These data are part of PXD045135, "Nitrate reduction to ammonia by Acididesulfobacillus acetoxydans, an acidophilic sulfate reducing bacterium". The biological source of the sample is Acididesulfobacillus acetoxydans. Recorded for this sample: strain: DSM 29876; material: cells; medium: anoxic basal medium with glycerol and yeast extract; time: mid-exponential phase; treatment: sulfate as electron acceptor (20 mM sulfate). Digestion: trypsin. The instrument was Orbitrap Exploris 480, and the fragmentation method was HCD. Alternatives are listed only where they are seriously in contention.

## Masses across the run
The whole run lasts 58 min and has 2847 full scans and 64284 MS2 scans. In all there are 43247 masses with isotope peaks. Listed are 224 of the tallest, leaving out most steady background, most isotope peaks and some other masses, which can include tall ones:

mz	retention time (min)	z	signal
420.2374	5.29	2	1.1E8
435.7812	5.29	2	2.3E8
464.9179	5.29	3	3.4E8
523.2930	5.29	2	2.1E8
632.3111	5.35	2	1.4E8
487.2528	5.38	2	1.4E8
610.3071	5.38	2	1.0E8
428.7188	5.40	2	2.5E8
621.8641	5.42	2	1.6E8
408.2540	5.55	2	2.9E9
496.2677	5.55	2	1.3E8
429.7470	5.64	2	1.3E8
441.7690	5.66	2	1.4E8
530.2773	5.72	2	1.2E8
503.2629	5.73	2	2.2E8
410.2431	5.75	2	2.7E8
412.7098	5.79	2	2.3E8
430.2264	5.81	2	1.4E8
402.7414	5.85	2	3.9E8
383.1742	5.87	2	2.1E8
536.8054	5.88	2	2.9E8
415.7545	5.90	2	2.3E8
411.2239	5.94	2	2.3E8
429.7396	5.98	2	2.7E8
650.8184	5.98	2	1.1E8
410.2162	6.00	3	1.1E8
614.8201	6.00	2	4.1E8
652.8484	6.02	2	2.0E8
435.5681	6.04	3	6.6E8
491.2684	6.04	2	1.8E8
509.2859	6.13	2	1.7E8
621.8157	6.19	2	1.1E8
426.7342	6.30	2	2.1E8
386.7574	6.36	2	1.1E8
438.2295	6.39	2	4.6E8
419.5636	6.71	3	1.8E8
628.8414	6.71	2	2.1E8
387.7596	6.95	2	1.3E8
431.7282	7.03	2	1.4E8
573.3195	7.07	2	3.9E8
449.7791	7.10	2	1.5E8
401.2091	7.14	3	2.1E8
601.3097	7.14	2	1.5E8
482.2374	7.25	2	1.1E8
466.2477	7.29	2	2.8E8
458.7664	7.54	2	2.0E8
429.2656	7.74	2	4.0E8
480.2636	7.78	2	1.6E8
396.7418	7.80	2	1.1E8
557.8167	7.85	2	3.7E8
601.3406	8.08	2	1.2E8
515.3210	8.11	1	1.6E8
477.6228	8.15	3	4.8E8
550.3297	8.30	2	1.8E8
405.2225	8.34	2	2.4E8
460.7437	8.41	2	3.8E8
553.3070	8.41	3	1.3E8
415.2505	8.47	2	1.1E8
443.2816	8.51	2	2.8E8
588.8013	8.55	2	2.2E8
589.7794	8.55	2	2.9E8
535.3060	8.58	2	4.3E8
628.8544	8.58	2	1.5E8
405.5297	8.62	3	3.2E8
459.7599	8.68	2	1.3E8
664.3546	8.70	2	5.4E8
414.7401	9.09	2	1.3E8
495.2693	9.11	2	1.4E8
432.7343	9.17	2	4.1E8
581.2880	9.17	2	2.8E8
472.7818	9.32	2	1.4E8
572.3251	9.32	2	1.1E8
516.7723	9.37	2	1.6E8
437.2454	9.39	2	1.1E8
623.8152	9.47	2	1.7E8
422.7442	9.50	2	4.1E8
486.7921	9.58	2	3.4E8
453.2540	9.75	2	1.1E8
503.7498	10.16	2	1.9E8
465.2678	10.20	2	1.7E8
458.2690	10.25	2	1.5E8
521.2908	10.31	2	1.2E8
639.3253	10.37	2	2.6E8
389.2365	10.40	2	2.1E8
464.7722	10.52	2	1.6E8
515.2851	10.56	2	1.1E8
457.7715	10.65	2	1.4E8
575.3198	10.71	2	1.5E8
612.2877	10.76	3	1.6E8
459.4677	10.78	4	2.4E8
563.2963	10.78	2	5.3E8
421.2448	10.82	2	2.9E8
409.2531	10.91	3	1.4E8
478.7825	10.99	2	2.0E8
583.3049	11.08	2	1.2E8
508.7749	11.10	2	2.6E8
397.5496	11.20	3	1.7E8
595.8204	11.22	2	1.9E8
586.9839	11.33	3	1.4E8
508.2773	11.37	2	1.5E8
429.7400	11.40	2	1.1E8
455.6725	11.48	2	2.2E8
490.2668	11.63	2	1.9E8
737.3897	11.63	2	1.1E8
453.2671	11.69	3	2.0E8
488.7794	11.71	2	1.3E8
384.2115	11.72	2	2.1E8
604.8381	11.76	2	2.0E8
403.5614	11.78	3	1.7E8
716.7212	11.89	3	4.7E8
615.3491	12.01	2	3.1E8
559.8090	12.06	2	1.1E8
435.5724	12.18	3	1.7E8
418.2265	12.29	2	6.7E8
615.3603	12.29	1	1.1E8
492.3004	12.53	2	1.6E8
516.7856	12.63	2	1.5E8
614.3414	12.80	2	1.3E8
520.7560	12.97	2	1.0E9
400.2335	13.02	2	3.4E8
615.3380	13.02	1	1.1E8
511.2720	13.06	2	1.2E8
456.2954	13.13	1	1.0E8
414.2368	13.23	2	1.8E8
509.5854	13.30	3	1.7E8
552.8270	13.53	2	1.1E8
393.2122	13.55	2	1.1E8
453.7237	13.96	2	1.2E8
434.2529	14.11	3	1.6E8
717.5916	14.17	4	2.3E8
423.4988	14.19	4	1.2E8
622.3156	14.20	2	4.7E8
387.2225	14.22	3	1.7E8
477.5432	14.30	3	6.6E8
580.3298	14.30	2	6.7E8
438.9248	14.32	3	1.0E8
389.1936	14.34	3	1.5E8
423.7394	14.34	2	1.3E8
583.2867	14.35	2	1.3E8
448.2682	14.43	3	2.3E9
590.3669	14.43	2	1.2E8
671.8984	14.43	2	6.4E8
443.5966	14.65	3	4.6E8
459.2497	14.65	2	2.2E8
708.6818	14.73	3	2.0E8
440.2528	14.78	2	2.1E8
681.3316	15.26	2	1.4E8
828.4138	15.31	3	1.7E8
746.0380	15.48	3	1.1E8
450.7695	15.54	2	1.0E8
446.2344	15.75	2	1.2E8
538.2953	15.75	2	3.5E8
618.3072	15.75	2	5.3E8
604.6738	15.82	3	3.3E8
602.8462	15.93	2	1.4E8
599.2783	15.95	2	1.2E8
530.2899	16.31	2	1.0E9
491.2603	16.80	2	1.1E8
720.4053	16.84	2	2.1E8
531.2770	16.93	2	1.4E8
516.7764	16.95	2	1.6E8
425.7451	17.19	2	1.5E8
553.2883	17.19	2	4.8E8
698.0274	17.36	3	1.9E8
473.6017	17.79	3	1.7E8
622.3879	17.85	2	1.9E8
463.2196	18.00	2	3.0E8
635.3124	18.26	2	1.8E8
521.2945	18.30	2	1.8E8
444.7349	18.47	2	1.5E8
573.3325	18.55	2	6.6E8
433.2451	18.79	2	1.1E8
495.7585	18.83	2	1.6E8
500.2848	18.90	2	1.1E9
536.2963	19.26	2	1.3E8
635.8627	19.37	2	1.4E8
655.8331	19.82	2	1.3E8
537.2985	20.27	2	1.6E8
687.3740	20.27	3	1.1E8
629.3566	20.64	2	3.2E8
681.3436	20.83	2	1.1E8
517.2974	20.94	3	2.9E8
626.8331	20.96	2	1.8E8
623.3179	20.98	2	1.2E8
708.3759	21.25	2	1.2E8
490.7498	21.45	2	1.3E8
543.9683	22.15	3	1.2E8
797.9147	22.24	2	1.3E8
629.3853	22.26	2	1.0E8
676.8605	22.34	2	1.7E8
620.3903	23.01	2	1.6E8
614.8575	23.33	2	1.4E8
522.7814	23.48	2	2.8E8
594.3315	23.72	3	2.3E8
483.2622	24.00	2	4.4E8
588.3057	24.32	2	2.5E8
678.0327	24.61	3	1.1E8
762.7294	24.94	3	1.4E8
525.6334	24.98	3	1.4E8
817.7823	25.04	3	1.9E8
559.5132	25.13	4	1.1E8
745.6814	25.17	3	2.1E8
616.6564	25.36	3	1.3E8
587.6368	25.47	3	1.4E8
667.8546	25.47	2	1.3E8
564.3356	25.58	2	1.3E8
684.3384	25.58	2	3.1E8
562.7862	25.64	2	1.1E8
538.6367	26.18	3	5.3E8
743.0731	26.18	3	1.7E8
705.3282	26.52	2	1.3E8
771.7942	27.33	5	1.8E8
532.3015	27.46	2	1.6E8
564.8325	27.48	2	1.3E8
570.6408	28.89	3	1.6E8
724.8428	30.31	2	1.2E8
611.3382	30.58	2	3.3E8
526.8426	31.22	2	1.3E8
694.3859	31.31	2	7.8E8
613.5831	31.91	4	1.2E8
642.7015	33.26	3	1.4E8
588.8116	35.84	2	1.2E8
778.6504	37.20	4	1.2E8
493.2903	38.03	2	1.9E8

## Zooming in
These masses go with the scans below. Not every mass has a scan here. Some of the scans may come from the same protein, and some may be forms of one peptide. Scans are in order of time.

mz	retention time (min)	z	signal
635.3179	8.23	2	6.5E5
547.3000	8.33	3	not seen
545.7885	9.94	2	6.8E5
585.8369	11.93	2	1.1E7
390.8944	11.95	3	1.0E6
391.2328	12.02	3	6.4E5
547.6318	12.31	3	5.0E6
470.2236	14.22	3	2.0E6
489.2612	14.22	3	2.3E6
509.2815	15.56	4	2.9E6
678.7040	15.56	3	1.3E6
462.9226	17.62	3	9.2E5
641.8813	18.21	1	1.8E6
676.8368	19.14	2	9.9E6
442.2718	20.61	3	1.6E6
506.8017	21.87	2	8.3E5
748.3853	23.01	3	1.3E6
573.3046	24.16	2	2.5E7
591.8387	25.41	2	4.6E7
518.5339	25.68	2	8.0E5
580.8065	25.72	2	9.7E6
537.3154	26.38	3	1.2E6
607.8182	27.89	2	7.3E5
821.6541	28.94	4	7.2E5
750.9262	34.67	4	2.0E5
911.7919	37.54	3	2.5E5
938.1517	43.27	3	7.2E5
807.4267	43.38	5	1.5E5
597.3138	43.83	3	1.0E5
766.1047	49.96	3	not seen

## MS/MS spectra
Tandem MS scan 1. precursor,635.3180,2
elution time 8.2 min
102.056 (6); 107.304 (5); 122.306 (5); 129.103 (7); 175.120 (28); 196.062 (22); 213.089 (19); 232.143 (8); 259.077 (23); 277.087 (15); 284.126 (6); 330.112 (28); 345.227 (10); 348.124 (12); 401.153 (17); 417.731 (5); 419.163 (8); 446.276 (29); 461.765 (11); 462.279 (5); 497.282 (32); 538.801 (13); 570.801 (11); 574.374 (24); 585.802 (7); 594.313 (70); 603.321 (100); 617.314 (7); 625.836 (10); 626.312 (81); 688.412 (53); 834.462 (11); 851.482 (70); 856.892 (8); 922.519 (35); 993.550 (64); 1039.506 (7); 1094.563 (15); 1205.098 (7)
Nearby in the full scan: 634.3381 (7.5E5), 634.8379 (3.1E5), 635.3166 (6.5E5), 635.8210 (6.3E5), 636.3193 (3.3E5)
Sequence: EM(ox)AAYNKTLGR (very strong)
From: Chaperone protein DnaK (dnaK, A0A8S0WDN3)
Assignments: a1 at 102.056 | y1 at 175.120 | b2-CH4SO at 213.089 | y2 at 232.143 | b2-H2O at 259.077 | b2 at 277.087 | b3-CH4SO at 284.126 | b3-H2O at 330.112 | y3 at 345.227 | b3 at 348.124 | b4-H2O at 401.153 | y7-NH3 2+ at 417.731 | b4 at 419.163 | y4 at 446.276 | y8 2+ at 461.765 | y9 2+ at 497.282 | y10-CH4SO 2+ at 538.801 | y10 2+ at 570.801 | y5 at 574.374 | p-CH4SO 2+ at 603.321 | p-H2O 2+ at 626.312 | y6 at 688.412 | y7-NH3 at 834.462 | y7 at 851.482 | y8 at 922.519 | y9 at 993.550

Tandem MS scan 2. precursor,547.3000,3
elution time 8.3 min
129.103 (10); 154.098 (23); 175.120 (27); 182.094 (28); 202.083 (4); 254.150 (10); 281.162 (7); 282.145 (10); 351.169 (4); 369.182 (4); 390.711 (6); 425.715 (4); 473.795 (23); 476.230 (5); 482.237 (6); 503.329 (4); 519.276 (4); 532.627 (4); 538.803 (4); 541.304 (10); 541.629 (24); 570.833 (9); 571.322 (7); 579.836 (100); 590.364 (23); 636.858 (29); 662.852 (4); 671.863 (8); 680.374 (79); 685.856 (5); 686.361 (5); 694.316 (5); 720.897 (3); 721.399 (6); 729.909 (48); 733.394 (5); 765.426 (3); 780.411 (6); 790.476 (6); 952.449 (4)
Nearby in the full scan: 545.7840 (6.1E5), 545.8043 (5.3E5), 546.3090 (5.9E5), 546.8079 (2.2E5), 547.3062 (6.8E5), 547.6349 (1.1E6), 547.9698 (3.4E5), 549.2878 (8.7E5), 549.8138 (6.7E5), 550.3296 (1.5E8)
Sequence: unknown

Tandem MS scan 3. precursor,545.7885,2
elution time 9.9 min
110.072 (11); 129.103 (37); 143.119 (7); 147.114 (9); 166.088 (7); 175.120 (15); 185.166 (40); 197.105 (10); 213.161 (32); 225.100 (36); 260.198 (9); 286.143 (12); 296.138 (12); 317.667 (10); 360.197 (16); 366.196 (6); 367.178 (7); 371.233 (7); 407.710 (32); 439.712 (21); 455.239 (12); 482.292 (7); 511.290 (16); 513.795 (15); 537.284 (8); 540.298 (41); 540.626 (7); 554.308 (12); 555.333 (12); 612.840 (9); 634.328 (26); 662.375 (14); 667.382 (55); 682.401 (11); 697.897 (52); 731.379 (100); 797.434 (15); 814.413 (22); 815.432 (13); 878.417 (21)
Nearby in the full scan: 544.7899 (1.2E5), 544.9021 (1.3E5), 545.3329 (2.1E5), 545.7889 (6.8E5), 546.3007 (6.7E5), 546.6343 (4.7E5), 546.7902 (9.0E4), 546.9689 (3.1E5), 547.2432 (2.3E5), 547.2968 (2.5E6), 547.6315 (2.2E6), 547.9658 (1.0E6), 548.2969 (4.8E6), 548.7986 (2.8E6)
Sequence: LVM(ox)PPM(ox)ATAK (very strong)
From: NADH oxidase (DEACI_1308, A0A8S0W3M4)
Assignments: y1-H2O at 129.103 | y1 at 147.114 | a2 at 185.166 | b2 at 213.161 | y6 2+ at 317.667 | b3 at 360.197 | y7 2+ at 366.196 | y8-CH4SO 2+ at 407.710 | y8 2+ at 439.712 | b5 at 554.308 | y6 at 634.328 | y7-CH4SO at 667.382 | y7 at 731.379 | y8-CH4SO at 814.413 | y8 at 878.417

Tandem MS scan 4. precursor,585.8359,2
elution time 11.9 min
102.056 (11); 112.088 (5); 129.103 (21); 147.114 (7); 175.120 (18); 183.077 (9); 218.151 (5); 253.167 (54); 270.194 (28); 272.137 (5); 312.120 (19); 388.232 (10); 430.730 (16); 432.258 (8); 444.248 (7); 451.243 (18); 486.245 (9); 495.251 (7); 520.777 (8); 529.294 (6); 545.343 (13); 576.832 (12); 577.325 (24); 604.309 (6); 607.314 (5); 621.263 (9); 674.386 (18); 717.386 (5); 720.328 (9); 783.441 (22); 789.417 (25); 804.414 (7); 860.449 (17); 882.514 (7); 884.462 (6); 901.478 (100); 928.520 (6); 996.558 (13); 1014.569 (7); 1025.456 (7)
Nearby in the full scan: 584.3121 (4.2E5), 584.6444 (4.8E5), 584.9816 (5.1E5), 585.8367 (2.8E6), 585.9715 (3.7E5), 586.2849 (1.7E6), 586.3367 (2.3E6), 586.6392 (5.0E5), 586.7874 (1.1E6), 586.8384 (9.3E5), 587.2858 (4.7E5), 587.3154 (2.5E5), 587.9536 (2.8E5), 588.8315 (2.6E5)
Sequence: LRPSLSEVNR (very strong)
From: NAD dependent epimerase/dehydratase, LLPSF_EDH_00030 family (DEACI_2051, A0A8S0Y0I8)
Assignments: E immonium at 102.056 | R-NH3 immonium at 112.088 | y1 at 175.120 | b2-NH3 at 253.167 | b2 at 270.194 | y2-NH3 at 272.137 | y3 at 388.232 | y8 2+ at 451.243 | y9-NH3 2+ at 520.777 | y9 2+ at 529.294 | p-H2O 2+ at 576.832 | p-NH3 2+ at 577.325 | y5 at 604.309 | y6 at 717.386 | b7 at 783.441 | b8 at 882.514 | y8 at 901.478 | b9 at 996.558

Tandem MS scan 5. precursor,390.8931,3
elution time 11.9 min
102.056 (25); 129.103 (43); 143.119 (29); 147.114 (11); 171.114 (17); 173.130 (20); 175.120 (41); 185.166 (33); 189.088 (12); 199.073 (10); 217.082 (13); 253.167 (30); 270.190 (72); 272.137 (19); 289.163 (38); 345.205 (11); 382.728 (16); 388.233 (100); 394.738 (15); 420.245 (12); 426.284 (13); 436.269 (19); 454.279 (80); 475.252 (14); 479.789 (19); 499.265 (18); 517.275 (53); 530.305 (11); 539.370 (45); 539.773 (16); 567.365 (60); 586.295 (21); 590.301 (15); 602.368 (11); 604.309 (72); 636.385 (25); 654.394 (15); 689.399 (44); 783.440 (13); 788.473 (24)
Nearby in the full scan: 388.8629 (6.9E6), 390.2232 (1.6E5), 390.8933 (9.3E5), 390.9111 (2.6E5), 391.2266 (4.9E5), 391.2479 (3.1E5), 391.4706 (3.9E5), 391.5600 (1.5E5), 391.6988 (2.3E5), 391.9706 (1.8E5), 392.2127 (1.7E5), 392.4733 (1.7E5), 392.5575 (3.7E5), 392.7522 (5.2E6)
The same neutral mass as scan 4, at another charge and at about the same time. The peaks in common include that scan's b2, b7, y1, y3 and y5.
Sequence: LRPSLSEVNR (very strong)
From: NAD dependent epimerase/dehydratase, LLPSF_EDH_00030 family (DEACI_2051, A0A8S0Y0I8)
Assignments: E immonium at 102.056 | y1 at 175.120 | int SE-CO at 189.088 | int SE-H2O at 199.073 | int SE at 217.082 | b2-NH3 at 253.167 | b2 at 270.190 | y2-NH3 at 272.137 | y2 at 289.163 | y3 at 388.233 | a4 at 426.284 | b4-H2O at 436.269 | b4 at 454.279 | y4-H2O at 499.265 | y4 at 517.275 | a5 at 539.370 | b5 at 567.365 | y5-H2O at 586.295 | y5 at 604.309 | b6-H2O at 636.385 | b6 at 654.394 | b7 at 783.440

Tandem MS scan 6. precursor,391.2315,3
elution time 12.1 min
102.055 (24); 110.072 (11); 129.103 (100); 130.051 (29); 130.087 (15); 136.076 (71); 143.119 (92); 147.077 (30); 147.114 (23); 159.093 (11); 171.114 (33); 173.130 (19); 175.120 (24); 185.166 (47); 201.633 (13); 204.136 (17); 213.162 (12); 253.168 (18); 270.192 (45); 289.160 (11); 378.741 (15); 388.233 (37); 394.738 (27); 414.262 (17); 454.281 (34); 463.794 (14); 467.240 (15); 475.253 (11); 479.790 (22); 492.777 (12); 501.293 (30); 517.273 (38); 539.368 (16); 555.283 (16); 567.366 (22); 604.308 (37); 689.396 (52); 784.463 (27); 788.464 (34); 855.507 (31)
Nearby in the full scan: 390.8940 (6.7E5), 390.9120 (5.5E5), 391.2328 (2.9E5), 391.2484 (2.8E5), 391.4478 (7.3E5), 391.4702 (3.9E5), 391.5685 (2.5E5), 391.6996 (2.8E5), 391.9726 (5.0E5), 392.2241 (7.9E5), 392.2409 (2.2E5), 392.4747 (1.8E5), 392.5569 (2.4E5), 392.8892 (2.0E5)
Sequence: LRPSLSEVNR picked at isotope +1 (strong)
From: NAD dependent epimerase/dehydratase, LLPSF_EDH_00030 family (DEACI_2051, A0A8S0Y0I8)
Assignments: E immonium at 102.055 | y1 at 175.120 | b2-NH3 at 253.168 | b2 at 270.192 | y2 at 289.160 | y3 at 388.233 | b4 at 454.281 | y4 at 517.273 | a5 at 539.368 | b5 at 567.366 | y5 at 604.308

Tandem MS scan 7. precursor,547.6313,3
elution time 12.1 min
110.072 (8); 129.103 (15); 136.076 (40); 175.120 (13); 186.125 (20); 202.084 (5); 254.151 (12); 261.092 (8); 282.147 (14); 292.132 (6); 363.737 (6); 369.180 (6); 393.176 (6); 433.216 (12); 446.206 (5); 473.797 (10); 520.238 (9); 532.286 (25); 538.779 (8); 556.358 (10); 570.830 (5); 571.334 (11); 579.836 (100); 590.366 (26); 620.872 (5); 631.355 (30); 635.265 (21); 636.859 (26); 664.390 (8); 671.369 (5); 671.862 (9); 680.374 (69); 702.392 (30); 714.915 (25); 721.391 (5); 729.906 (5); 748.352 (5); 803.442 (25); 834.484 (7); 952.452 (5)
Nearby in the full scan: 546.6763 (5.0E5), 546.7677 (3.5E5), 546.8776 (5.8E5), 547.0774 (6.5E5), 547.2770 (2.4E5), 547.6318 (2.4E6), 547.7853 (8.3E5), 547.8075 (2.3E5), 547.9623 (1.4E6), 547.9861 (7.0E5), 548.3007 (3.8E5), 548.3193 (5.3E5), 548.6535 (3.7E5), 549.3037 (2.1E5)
Sequence: (pyro)-QAVSNPDRTVSSIKR (very strong)
From: Chaperone protein DnaK (dnaK, A0A8S0WDN3)
Assignments: y1 at 175.120 | int SN at 202.084 | a3 at 254.151 | b3 at 282.147 | b4 at 369.180 | y8 2+ at 473.797 | y10-H2O 2+ at 570.830 | y10 2+ at 579.836 | y5 at 590.366 | y11 2+ at 636.859 | y12-H2O 2+ at 671.369 | y12-NH3 2+ at 671.862 | y12 2+ at 680.374 | y13-NH3 2+ at 721.391 | y13 2+ at 729.906 | b9 at 952.452

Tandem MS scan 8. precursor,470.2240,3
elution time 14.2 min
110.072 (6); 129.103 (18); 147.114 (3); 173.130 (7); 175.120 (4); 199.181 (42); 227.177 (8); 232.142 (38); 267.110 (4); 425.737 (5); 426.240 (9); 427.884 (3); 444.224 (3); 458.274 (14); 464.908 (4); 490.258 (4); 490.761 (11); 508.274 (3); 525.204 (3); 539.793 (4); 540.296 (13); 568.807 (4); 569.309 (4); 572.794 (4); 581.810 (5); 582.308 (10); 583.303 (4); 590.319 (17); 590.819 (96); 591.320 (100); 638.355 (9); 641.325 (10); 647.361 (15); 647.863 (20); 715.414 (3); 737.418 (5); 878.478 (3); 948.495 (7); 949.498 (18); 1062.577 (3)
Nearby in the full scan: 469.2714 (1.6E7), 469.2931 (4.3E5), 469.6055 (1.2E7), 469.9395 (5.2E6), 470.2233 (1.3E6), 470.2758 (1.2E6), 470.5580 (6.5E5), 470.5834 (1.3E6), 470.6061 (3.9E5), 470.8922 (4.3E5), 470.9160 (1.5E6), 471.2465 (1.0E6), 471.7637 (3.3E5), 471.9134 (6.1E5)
Sequence: VM(ox)DYM(ox)VSEFKK (strong)
From: Chaperone protein DnaK (dnaK, A0A8S0WDN3)
Assignments: y1-H2O at 129.103 | y1 at 147.114 | b4 at 525.204 | y5 at 638.355 | y6 at 737.418

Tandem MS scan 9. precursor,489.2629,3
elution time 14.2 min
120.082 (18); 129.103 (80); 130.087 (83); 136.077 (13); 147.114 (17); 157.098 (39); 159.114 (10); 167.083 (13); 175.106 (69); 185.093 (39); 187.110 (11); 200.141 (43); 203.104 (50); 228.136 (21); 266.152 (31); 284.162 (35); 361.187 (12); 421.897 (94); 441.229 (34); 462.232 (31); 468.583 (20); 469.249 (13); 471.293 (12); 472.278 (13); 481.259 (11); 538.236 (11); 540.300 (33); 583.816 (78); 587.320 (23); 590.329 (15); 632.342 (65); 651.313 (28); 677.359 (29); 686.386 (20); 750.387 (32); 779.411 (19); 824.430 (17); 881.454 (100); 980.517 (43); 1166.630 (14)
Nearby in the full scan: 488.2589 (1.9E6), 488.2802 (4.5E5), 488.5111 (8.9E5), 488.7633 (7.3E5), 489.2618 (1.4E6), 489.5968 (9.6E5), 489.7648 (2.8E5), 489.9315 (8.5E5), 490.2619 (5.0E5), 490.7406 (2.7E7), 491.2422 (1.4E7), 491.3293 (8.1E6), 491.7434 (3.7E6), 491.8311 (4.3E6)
Sequence: TTPSVVGFSKTGER (very strong)
From: Chaperone protein DnaK (dnaK, A0A8S0WDN3)
Assignments: F immonium at 120.082 | int VG-CO at 129.103 | int VG at 157.098 | int SV-CO at 159.114 | a2 at 175.106 | b2-H2O at 185.093 | int SV at 187.110 | b2 at 203.104 | int PSV-H2O at 266.152 | int PSV at 284.162 | y3 at 361.187 | y12 3+ at 421.897 | y8 2+ at 441.229 | y4 at 462.232 | y10 2+ at 540.300 | y11 2+ at 583.816 | int PSVVGF at 587.320 | y5 at 590.329 | y12 2+ at 632.342 | y6 at 677.359 | y7 at 824.430 | y8 at 881.454 | y9 at 980.517 | y11 at 1166.630

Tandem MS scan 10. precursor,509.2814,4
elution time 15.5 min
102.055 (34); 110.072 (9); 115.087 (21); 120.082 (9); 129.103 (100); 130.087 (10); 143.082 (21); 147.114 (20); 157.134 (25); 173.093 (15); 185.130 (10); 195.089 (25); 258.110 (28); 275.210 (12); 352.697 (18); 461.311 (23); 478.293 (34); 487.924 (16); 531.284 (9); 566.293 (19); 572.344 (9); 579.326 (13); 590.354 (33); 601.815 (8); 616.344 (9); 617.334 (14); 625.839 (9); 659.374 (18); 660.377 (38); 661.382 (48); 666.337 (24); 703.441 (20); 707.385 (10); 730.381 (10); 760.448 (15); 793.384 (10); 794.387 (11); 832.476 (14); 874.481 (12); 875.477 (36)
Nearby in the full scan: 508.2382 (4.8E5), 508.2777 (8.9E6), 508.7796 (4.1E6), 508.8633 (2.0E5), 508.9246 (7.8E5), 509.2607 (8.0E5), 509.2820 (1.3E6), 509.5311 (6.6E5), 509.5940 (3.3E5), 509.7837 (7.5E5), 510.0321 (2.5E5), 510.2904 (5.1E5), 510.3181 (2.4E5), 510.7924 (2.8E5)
Sequence: ALKDFEGKGNAAELESVKK (very strong)
From: Chaperone protein DnaK (dnaK, A0A8S0WDN3)
Assignments: E immonium at 102.055 | F immonium at 120.082 | y1-H2O at 129.103 | y1-NH3 at 130.087 | y1 at 147.114 | a2 at 157.134 | b2 at 185.130 | y2 at 275.210 | y4 at 461.311 | b11 2+ at 566.293 | y5-H2O at 572.344 | y5 at 590.354 | b12 2+ at 601.815 | y17 3+ at 617.334 | b13 2+ at 666.337 | y6 at 703.441 | y7 at 832.476

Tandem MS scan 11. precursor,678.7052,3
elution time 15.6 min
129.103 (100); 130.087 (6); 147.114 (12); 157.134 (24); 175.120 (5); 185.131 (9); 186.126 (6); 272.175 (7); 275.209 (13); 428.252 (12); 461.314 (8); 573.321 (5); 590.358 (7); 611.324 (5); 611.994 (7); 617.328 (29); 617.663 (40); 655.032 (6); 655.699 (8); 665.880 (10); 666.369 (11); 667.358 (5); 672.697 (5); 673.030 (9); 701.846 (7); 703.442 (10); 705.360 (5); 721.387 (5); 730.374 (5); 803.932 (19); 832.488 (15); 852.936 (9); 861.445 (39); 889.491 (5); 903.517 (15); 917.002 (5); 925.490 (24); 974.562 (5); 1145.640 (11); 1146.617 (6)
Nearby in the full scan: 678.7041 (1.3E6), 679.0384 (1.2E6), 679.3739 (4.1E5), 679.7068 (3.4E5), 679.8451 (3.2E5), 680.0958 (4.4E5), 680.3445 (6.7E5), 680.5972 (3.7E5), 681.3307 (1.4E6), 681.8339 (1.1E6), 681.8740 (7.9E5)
Same neutral mass as scan 10, in a different charge state and at about the same time. Shared peaks include that scan's b2, y1, y2, y4, y5, y6, y7 and y17 3+.
Sequence: ALKDFEGKGNAAELESVKK (very strong)
From: Chaperone protein DnaK (dnaK, A0A8S0WDN3)
Assignments: y1-H2O at 129.103 | y1-NH3 at 130.087 | y1 at 147.114 | a2 at 157.134 | b2 at 185.131 | int GK at 186.126 | y2 at 275.209 | b4 at 428.252 | y4 at 461.314 | y11 2+ at 573.321 | y5 at 590.358 | y17 3+ at 617.328 | y17 3+ isotope at 617.663 | y18 3+ at 655.032 | y13 2+ at 665.880 | p-H2O 3+ at 672.697 | p-NH3 3+ at 673.030 | y6 at 703.442 | y14-H2O 2+ at 721.387 | y15 2+ at 803.932 | y7 at 832.488 | y16-NH3 2+ at 852.936 | y16 2+ at 861.445 | b8 at 889.491 | y8 at 903.517 | y17 2+ at 925.490 | y9 at 974.562 | y11 at 1145.640

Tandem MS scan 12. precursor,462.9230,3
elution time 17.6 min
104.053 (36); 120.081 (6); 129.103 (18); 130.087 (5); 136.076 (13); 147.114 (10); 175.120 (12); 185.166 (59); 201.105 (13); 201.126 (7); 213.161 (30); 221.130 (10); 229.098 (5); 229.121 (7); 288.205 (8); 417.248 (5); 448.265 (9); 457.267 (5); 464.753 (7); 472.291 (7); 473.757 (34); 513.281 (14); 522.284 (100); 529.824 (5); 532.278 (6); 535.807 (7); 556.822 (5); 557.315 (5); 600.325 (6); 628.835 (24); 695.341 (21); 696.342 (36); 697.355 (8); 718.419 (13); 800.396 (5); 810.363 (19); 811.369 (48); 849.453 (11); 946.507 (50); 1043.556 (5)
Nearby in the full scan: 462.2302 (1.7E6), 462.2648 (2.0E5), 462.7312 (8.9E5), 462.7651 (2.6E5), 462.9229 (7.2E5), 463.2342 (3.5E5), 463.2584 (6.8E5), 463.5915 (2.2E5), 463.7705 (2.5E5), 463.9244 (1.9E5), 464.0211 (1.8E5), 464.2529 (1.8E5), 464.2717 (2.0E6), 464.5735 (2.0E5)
Sequence: LVMPPMATAKAEK (very strong)
From: NADH oxidase (DEACI_1308, A0A8S0W3M4)
Assignments: M immonium at 104.053 | y1-H2O at 129.103 | y1-NH3 at 130.087 | y1 at 147.114 | a2 at 185.166 | b2 at 213.161 | y9-H2O 2+ at 464.753 | y9 2+ at 473.757 | y10-H2O 2+ at 513.281 | y10 2+ at 522.284 | int PMATAK at 600.325 | y7 at 718.419 | y8 at 849.453 | y9 at 946.507 | y10 at 1043.556
Apparently also in the isolation window: IDYDEIR (2+, m/z 462.23): y1 at 175.120 | b2 at 229.121 | y2 at 288.205 | y3 at 417.248 | y4 at 532.278 | y5 at 695.341 | y6 at 810.363

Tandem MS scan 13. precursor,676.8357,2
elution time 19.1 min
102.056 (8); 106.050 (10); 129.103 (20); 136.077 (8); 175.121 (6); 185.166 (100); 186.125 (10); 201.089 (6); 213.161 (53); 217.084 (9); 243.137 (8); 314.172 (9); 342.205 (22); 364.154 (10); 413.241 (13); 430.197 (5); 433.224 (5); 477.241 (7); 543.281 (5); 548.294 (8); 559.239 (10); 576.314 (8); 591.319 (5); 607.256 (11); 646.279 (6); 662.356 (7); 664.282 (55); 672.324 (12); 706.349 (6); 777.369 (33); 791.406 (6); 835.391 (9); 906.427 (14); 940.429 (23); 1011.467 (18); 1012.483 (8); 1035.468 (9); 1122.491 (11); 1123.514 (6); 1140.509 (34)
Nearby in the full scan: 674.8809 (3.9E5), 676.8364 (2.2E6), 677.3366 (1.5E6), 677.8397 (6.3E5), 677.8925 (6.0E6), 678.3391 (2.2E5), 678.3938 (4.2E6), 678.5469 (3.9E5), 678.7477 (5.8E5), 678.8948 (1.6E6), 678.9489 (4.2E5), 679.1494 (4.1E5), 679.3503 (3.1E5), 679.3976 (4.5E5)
Sequence: VIEAYLGKEDES (very strong)
From: ABC transporter (DEACI_1617, A0A8S0WN26)
Assignments: E immonium at 102.056 | y1 at 106.050 | Y immonium at 136.077 | a2 at 185.166 | int GK at 186.125 | int EA at 201.089 | b2 at 213.161 | y2-H2O at 217.084 | int IE at 243.137 | int IEA at 314.172 | b3 at 342.205 | int EAY at 364.154 | b4 at 413.241 | int GKED at 430.197 | y5 at 607.256 | y6 at 664.282 | y7 at 777.369 | y8 at 940.429 | y9 at 1011.467 | y10-H2O at 1122.491 | y10 at 1140.509

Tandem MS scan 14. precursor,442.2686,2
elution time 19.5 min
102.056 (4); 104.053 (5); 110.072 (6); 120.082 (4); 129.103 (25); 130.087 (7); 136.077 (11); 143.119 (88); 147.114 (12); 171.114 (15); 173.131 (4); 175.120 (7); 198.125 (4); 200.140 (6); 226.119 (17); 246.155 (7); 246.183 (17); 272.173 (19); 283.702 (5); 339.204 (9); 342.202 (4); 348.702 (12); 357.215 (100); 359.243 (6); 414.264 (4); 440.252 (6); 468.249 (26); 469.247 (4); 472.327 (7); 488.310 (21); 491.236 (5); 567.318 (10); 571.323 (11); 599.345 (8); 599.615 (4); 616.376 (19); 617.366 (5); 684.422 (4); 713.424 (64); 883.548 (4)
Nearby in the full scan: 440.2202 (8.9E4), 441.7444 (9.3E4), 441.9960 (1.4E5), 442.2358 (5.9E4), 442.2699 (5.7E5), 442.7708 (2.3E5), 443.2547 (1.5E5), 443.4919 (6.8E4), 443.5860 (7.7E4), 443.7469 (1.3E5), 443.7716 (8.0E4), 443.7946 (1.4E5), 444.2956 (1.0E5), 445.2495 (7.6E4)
Sequence: GIPQIEVK (very strong)
From: Chaperone protein DnaK (dnaK, A0A8S0WDN3)
Assignments: E immonium at 102.056 | y1-H2O at 129.103 | y1-NH3 at 130.087 | a2 at 143.119 | y1 at 147.114 | b2 at 171.114 | int PQ-CO at 198.125 | int PQ at 226.119 | y2 at 246.183 | int IPQ at 339.204 | int IEV at 342.202 | y6-NH3 2+ at 348.702 | y6 2+ at 357.215 | int PQIE at 468.249 | y4 at 488.310 | int PQIEV at 567.318 | y5-NH3 at 599.345 | y5 at 616.376 | y6 at 713.424

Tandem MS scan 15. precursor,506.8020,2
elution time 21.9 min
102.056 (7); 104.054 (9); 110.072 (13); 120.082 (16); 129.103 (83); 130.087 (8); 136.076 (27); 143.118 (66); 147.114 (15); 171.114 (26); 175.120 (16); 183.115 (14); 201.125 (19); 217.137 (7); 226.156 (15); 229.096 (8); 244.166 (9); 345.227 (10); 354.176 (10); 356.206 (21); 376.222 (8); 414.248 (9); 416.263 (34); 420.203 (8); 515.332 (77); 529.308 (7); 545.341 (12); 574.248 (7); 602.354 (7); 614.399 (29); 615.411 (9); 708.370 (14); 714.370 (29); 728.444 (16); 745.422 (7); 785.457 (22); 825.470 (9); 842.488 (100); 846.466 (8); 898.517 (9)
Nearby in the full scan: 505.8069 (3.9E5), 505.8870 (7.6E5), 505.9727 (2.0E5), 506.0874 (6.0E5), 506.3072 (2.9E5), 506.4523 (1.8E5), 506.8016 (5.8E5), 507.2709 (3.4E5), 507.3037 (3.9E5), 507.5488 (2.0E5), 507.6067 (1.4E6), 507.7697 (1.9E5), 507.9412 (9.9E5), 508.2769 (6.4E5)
Sequence: GLGGNVVAGLR (very strong)
From: UPF0145 protein DEACI_1411 (DEACI_1411, A0A8S0VWP6)
Assignments: a2 at 143.118 | b2 at 171.114 | y1 at 175.120 | int GGN at 229.096 | y3 at 345.227 | y4 at 416.263 | y5 at 515.332 | y6 at 614.399 | b9-NH3 at 708.370 | y7 at 728.444 | y9-NH3 at 825.470 | y9 at 842.488

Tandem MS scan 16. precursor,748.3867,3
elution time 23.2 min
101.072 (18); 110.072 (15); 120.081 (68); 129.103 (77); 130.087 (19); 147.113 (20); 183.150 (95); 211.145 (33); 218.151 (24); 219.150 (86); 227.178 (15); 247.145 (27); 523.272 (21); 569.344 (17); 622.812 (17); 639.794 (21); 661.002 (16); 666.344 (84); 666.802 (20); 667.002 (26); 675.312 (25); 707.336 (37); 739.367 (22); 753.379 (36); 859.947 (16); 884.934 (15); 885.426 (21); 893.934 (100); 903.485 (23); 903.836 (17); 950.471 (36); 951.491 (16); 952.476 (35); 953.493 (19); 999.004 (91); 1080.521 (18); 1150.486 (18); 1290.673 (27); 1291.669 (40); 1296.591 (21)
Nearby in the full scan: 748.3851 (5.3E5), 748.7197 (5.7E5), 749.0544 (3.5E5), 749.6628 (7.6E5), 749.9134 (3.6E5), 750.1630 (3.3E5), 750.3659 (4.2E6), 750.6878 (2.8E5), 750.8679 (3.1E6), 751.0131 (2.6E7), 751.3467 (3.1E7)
Sequence: FVPITEEHPLQAQSPYSATK (strong)
From: NAD dependent epimerase/dehydratase, LLPSF_EDH_00030 family (DEACI_2051, A0A8S0Y0I8)
Assignments: Q immonium at 101.072 | H immonium at 110.072 | F immonium at 120.081 | y1-H2O at 129.103 | y1-NH3 at 130.087 | y1 at 147.113 | int PI-CO at 183.150 | int PI at 211.145 | a2 at 219.150 | b2 at 247.145 | y6 at 666.344 | int PITEEH at 707.336 | y7 at 753.379 | y16-H2O 2+ at 884.934 | y16-NH3 2+ at 885.426 | y16 2+ at 893.934 | y17 2+ at 950.471 | y9 at 952.476 | y18 2+ at 999.004 | y10 at 1080.521 | y12 at 1290.673 | b11 at 1291.669

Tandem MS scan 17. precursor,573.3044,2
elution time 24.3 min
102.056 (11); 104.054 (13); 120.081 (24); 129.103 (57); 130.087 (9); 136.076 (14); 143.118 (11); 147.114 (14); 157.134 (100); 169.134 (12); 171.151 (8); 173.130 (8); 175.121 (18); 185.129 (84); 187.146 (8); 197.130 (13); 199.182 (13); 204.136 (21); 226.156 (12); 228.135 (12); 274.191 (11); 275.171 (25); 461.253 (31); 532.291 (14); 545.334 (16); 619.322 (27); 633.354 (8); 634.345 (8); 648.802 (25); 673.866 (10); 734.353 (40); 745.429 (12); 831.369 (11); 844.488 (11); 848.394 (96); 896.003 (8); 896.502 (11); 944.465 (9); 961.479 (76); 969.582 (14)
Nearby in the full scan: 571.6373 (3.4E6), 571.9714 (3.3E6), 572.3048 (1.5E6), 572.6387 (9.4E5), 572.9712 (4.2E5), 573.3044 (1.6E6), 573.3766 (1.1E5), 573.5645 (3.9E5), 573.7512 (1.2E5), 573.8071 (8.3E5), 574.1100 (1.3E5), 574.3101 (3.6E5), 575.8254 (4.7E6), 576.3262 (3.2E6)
Sequence: ALLNDSAWAGK (very strong)
From: NADH oxidase (DEACI_1308, A0A8S0W3M4)
Assignments: y1-H2O at 129.103 | y1-NH3 at 130.087 | y1 at 147.114 | a2 at 157.134 | b2 at 185.129 | y2 at 204.136 | int LN at 228.135 | y3 at 275.171 | y4 at 461.253 | y5 at 532.291 | y6 at 619.322 | y7 at 734.353 | y8-NH3 at 831.369 | y8 at 848.394 | y9 at 961.479

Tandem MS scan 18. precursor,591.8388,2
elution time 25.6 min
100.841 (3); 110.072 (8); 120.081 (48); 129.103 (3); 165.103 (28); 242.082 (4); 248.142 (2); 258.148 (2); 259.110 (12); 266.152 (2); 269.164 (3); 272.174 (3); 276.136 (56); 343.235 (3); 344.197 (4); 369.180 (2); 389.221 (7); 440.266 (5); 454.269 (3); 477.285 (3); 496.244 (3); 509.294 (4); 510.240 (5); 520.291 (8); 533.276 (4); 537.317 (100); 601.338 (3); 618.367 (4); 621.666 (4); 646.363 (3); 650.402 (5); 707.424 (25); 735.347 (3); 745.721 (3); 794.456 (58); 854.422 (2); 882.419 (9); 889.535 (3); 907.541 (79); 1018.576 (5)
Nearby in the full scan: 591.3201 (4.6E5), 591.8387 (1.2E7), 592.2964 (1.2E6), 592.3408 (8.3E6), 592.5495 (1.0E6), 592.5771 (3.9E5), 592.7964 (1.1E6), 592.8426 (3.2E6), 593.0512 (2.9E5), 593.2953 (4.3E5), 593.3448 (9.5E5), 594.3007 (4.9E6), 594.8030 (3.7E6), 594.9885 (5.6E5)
Sequence: FQLSGIPPAPR (very strong)
From: Chaperone protein DnaK (dnaK, A0A8S0WDN3)
Assignments: F immonium at 120.081 | a2 at 248.142 | int LSG at 258.148 | b2-NH3 at 259.110 | int PPA at 266.152 | y5 2+ at 269.164 | y2 at 272.174 | b2 at 276.136 | b3 at 389.221 | y4 at 440.266 | y10-H2O 2+ at 509.294 | y5-NH3 at 520.291 | b5 at 533.276 | y5 at 537.317 | a6 at 618.367 | b6 at 646.363 | y6 at 650.402 | y7 at 707.424 | y8 at 794.456 | y9-H2O at 889.535 | y9 at 907.541 | y10-NH3 at 1018.576

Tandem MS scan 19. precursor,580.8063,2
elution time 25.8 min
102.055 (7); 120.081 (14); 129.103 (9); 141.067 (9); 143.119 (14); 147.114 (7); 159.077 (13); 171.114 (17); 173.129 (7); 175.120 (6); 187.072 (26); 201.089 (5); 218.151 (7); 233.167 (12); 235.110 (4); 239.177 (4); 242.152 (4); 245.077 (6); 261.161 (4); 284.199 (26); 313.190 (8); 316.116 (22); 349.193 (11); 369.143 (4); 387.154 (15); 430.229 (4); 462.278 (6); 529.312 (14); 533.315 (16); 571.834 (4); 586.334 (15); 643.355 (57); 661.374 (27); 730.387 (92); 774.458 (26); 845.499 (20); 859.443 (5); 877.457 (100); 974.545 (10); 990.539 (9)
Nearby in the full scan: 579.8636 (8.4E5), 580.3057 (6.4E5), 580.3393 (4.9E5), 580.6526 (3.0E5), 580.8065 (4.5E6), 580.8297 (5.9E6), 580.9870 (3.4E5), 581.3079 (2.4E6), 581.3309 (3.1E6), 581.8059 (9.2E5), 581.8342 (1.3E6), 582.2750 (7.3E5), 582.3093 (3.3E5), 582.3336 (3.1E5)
Sequence: ADEAIQALMAK (very strong)
From: CBS domain protein (DEACI_0430, A0A8S0WVR3)
Assignments: E immonium at 102.055 | y1-H2O at 129.103 | y1 at 147.114 | a2 at 159.077 | b2 at 187.072 | y2 at 218.151 | int AIQ at 313.190 | b3 at 316.116 | y3 at 349.193 | b4-H2O at 369.143 | b4 at 387.154 | y4 at 462.278 | y5 at 533.315 | y6 at 661.374 | y7 at 774.458 | y8 at 845.499 | y9 at 974.545
Apparently also in the isolation window: GLIFSGGPASVR (2+, m/z 580.83): b2 at 171.114 | y1 at 175.120 | b3 at 284.199 | y5 at 529.312 | y6 at 586.334 | y7 at 643.355 | y8 at 730.387 | y9 at 877.457 | y10 at 990.539

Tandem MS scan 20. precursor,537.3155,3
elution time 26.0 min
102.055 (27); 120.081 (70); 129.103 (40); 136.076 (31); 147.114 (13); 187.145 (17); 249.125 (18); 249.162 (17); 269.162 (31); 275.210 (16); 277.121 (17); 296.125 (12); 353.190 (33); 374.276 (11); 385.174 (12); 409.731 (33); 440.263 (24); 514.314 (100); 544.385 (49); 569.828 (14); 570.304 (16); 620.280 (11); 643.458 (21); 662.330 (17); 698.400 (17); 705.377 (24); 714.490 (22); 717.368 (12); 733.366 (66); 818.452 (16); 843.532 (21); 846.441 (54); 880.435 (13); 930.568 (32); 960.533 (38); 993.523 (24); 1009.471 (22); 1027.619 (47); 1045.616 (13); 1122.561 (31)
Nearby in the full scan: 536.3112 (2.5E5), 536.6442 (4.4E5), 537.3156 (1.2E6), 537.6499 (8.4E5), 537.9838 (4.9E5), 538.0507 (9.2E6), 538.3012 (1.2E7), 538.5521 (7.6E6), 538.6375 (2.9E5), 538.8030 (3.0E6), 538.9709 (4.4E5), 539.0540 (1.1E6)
Against scan 18, this peptide measures about 427.26 Da heavier. Recurring here: scan 18's y4 and y5 2+. Shifted by that mass: that scan's b5 to 960.533 (b9 here).
Sequence: TLGRFQLSGIPPAPR (strong)
From: Chaperone protein DnaK (dnaK, A0A8S0WDN3)
Assignments: F immonium at 120.081 | a2 at 187.145 | y5 2+ at 269.162 | y4 at 440.263 | y13 2+ at 698.400 | b9 at 960.533
Apparently also in the isolation window: LYDRNALFEPSEAVGIVKK (4+, m/z 538.05): y1 at 147.114 | y2 at 275.210 | y3 at 374.276 | y5 at 544.385 | b5 at 662.330 | y7 at 714.490 | b6 at 733.366 | y8 at 843.532 | b7 at 846.441 | y9 at 930.568 | y10 at 1027.619 | b9 at 1122.561

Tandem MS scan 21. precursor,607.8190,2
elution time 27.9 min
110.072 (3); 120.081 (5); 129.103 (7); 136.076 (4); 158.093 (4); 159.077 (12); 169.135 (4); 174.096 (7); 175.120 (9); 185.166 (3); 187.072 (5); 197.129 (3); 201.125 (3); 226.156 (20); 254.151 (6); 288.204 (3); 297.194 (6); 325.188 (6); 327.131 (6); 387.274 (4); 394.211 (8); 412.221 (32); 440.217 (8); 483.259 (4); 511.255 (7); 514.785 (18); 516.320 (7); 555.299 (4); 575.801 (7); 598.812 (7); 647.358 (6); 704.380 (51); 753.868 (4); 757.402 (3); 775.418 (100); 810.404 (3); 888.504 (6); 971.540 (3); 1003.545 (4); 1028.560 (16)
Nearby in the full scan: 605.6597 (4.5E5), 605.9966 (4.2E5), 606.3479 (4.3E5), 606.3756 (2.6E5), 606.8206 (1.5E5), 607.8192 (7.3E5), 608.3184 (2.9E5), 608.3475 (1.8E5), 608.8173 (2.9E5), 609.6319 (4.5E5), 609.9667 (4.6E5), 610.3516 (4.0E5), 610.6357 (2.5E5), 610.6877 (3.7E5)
Sequence: DAGT(-h2o)IAGMEVLR (strong)
From: Chaperone protein DnaK (dnaK, A0A8S0WDN3)
Assignments: y1-NH3 at 158.093 | a2 at 159.077 | int T(-h2o)I-CO at 169.135 | y1 at 175.120 | b2 at 187.072 | int T(-h2o)I at 197.129 | int GT(-h2o)I at 254.151 | y2 at 288.204 | int AGT(-h2o)I at 325.188 | b4 at 327.131 | y3 at 387.274 | a5 at 412.221 | b5 at 440.217 | a6 at 483.259 | b6 at 511.255 | y10 2+ at 514.785 | y4 at 516.320 | p-H2O 2+ at 598.812 | y5 at 647.358 | y6 at 704.380 | y7-H2O at 757.402 | y7 at 775.418 | y8 at 888.504 | y9 at 971.540 | y10 at 1028.560

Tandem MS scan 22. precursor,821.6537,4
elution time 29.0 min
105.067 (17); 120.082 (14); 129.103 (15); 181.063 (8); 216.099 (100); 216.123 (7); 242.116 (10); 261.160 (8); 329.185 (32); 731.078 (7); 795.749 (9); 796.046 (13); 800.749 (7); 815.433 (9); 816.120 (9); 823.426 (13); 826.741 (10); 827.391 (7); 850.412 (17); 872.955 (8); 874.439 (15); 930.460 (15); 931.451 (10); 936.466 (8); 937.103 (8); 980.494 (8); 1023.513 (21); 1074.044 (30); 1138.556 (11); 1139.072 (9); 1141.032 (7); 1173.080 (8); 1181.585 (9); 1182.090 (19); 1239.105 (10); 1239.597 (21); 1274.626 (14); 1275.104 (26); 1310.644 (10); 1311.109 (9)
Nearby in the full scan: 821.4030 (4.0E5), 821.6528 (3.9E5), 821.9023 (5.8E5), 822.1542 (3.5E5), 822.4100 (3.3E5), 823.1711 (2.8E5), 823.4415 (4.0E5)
Sequence: SQIFSTAADSQTSVDVHVLQGEREMAAYNK picked at isotope +1 (strong)
From: Chaperone protein DnaK (dnaK, A0A8S0WDN3)
Assignments: F immonium at 120.082 | y1-H2O at 129.103 | b2 at 216.099 | y2 at 261.160 | b3 at 329.185 | y14 2+ at 823.426 | y15 2+ at 872.955 | y16 2+ at 930.460 | y26 3+ at 936.466 | y18 2+ at 1023.513 | y19 2+ at 1074.044 | y21-NH3 2+ at 1173.080 | y21 2+ at 1181.585 | y21 2+ isotope at 1182.090 | y22 2+ at 1239.105 | y22 2+ isotope at 1239.597 | y23 2+ at 1274.626

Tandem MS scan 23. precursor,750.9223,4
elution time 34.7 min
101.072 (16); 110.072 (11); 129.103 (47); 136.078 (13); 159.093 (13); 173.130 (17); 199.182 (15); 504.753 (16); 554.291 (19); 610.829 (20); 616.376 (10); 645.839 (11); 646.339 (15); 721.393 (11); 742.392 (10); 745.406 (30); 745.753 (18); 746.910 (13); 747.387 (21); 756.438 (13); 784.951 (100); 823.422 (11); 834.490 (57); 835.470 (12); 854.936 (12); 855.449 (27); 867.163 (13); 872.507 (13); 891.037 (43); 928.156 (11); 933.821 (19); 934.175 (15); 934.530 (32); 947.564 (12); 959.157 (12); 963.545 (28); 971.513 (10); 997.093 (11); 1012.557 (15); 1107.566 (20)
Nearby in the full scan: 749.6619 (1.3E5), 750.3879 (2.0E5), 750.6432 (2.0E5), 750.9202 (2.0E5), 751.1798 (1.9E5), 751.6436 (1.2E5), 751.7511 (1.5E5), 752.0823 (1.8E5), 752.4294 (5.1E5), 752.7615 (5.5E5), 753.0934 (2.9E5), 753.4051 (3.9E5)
Sequence: LSWQDIHQVILVGGSTRVPAVQEAIRK (strong)
From: Chaperone protein DnaK (dnaK, A0A8S0WDN3)
Assignments: Q immonium at 101.072 | H immonium at 110.072 | y1-H2O at 129.103 | W immonium at 159.093 | a2 at 173.130 | b8 2+ at 504.753 | b9 2+ at 554.291 | b10 2+ at 610.829 | y5 at 616.376 | b13 2+ at 745.406 | y14 2+ at 756.438 | y15 2+ at 784.951 | y16 2+ at 834.490 | y17 2+ at 891.037 | y25 3+ at 934.175 | y18 2+ at 947.564 | y19 2+ at 997.093 | b9 at 1107.566

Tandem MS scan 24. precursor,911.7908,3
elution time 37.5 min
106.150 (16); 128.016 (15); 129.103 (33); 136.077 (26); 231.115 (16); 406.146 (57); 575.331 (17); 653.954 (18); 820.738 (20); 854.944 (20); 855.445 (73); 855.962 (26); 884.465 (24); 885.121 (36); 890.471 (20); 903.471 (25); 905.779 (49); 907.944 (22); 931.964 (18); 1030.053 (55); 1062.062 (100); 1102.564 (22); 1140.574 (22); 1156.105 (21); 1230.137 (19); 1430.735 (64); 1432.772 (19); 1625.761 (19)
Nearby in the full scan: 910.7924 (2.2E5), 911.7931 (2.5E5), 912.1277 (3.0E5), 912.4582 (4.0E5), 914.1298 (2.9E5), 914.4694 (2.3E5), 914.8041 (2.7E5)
Sequence: QFM(ox)STPVIM(ox)VHPNDTIADTIALMR (weak)
From: CBS domain protein (DEACI_0430, A0A8S0WVR3), if the peptide is right
Assignments: b3-NH3 at 406.146 | y8 at 890.471 | p-H2O 3+ at 905.779 | y19-CH4SO 2+ at 1030.053 | y19 2+ at 1062.062 | b10-CH4SO at 1102.564 | y21 2+ at 1156.105 | y13 at 1430.735

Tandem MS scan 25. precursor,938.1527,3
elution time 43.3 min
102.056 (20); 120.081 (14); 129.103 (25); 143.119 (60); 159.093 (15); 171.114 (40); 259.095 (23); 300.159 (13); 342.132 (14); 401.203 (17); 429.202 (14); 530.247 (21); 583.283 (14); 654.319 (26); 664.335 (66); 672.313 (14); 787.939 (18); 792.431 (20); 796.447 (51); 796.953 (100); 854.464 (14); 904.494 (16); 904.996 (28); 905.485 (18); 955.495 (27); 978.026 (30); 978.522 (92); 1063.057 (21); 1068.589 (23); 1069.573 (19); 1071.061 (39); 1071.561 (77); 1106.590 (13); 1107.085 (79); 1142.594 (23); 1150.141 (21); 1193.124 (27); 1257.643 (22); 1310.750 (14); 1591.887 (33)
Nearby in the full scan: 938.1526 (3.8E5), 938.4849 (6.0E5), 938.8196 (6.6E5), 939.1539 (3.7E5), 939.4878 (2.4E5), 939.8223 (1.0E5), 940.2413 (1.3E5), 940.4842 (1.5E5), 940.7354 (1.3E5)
Sequence: GLEETAAWFTDPANLKLYKPASYNL (very strong)
From: NAD dependent epimerase/dehydratase, LLPSF_EDH_00030 family (DEACI_2051, A0A8S0Y0I8)
Assignments: E immonium at 102.056 | F immonium at 120.081 | a2 at 143.119 | W immonium at 159.093 | b2 at 171.114 | int EE at 259.095 | b3 at 300.159 | a4 at 401.203 | b4 at 429.202 | b5 at 530.247 | b6-H2O at 583.283 | b7-H2O at 654.319 | y6 at 664.335 | b7 at 672.313 | y14-NH3 2+ at 787.939 | y7 at 792.431 | y14 2+ at 796.447 | y16 2+ at 904.494 | y16 2+ isotope at 904.996 | y8 at 955.495 | y17 2+ at 978.026 | y9 at 1068.589 | y18 2+ at 1071.061 | y18 2+ isotope at 1071.561 | y19 2+ at 1106.590 | y14 at 1591.887

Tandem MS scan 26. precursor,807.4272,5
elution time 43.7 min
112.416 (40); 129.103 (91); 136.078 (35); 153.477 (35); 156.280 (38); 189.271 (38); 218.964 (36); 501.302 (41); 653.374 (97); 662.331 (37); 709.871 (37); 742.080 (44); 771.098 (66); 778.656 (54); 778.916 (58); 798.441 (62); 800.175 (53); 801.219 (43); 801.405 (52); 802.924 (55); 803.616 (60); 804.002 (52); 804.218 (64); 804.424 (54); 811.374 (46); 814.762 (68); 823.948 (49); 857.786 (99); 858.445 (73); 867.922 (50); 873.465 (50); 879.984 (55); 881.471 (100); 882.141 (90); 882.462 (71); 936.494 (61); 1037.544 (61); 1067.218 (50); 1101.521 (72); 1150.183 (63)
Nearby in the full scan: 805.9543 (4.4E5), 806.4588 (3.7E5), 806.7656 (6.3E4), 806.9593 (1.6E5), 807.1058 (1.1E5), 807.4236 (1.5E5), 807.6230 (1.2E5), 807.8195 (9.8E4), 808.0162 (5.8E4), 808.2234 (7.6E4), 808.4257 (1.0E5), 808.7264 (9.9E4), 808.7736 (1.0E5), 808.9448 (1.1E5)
Sequence: unidentified

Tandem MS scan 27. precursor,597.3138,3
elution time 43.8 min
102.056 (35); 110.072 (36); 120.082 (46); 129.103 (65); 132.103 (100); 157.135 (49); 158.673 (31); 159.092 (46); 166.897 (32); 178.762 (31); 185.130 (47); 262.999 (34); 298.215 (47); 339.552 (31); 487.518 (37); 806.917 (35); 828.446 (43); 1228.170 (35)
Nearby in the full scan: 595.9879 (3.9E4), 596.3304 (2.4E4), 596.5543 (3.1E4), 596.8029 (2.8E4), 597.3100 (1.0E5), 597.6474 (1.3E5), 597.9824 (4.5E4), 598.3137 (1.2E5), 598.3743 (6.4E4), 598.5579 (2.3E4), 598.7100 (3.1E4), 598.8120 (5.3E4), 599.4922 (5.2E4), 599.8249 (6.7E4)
Sequence: ALLNDSAWAGKAMESLI (weak)
From: NADH oxidase (DEACI_1308, A0A8S0W3M4), if the peptide is right
Assignments: E immonium at 102.056 | y1 at 132.103 | a2 at 157.135 | W immonium at 159.092 | b2 at 185.130 | b3 at 298.215

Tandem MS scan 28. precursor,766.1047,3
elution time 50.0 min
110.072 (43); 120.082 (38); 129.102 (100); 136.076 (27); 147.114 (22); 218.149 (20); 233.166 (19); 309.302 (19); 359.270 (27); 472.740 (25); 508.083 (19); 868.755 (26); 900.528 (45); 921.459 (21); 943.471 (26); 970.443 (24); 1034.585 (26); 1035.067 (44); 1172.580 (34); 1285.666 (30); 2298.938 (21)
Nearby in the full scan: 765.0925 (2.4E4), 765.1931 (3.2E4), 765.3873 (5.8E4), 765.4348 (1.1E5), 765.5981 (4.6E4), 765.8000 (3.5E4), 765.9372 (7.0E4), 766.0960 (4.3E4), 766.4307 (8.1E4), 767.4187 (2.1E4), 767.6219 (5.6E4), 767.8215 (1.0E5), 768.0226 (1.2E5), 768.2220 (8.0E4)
Sequence: unassigned

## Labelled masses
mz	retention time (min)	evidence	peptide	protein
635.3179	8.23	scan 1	EM(ox)AAYNKTLGR	dnaK
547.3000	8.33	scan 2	unknown	-
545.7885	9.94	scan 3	LVM(ox)PPM(ox)ATAK	NADH oxidase (A0A8S0W3M4)
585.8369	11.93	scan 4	LRPSLSEVNR	NAD dependent epimerase/dehydratase, LLPSF_EDH_00030 family (A0A8S0Y0I8)
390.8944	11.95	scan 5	LRPSLSEVNR	NAD dependent epimerase/dehydratase, LLPSF_EDH_00030 family (A0A8S0Y0I8)
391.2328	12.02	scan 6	LRPSLSEVNR picked at isotope +1	NAD dependent epimerase/dehydratase, LLPSF_EDH_00030 family (A0A8S0Y0I8)
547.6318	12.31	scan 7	(pyro)-QAVSNPDRTVSSIKR	dnaK
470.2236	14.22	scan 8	VM(ox)DYM(ox)VSEFKK	dnaK
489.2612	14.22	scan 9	TTPSVVGFSKTGER	dnaK
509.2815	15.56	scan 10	ALKDFEGKGNAAELESVKK	dnaK
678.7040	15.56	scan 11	ALKDFEGKGNAAELESVKK	dnaK
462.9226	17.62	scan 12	LVMPPMATAKAEK	NADH oxidase (A0A8S0W3M4)
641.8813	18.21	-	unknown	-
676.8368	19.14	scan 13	VIEAYLGKEDES	ABC transporter (A0A8S0WN26)
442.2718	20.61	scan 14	GIPQIEVK	dnaK
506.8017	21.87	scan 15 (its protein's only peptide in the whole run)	GLGGNVVAGLR	UPF0145 protein DEACI_1411 (A0A8S0VWP6) (rests on one peptide)
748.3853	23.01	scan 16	FVPITEEHPLQAQSPYSATK	NAD dependent epimerase/dehydratase, LLPSF_EDH_00030 family (A0A8S0Y0I8)
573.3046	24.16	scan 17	ALLNDSAWAGK	NADH oxidase (A0A8S0W3M4)
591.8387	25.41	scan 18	FQLSGIPPAPR	dnaK
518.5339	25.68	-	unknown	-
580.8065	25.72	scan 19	ADEAIQALMAK	CBS domain protein (A0A8S0WVR3)
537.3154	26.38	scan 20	TLGRFQLSGIPPAPR	dnaK
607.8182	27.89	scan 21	DAGT(-h2o)IAGMEVLR	dnaK
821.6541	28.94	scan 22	SQIFSTAADSQTSVDVHVLQGEREMAAYNK picked at isotope +1	dnaK
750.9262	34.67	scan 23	LSWQDIHQVILVGGSTRVPAVQEAIRK	dnaK
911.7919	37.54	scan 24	QFM(ox)STPVIM(ox)VHPNDTIADTIALMR (uncertain)	CBS domain protein (A0A8S0WVR3), if the peptide is right
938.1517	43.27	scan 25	GLEETAAWFTDPANLKLYKPASYNL	NAD dependent epimerase/dehydratase, LLPSF_EDH_00030 family (A0A8S0Y0I8)
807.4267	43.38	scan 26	unknown	-
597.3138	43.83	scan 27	ALLNDSAWAGKAMESLI (uncertain)	NADH oxidase (A0A8S0W3M4), if the peptide is right
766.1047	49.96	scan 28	unknown	-

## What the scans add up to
- Scans 1, 7, 8, 9, 10, 11, 14, 18, 20, 21, 22 and 23: 11 peptides of Chaperone protein DnaK (dnaK, A0A8S0WDN3). These scans cover residues 35-48, 57-71, 132-143, 207-217, 300-326, 394-446 and 520-538 of its 615 residues.
- Scans 3, 12 and 17: 3 peptides of NADH oxidase (DEACI_1308, A0A8S0W3M4). These scans cover residues 19-31 and 314-324 of its 330 residues. Scan 27 may belong here too.
- Scans 4, 5, 6, 16 and 25: 3 peptides of NAD dependent epimerase/dehydratase, LLPSF_EDH_00030 family (DEACI_2051, A0A8S0Y0I8). These scans cover residues 184-203, 323-332 and 359-383 of its 383 residues.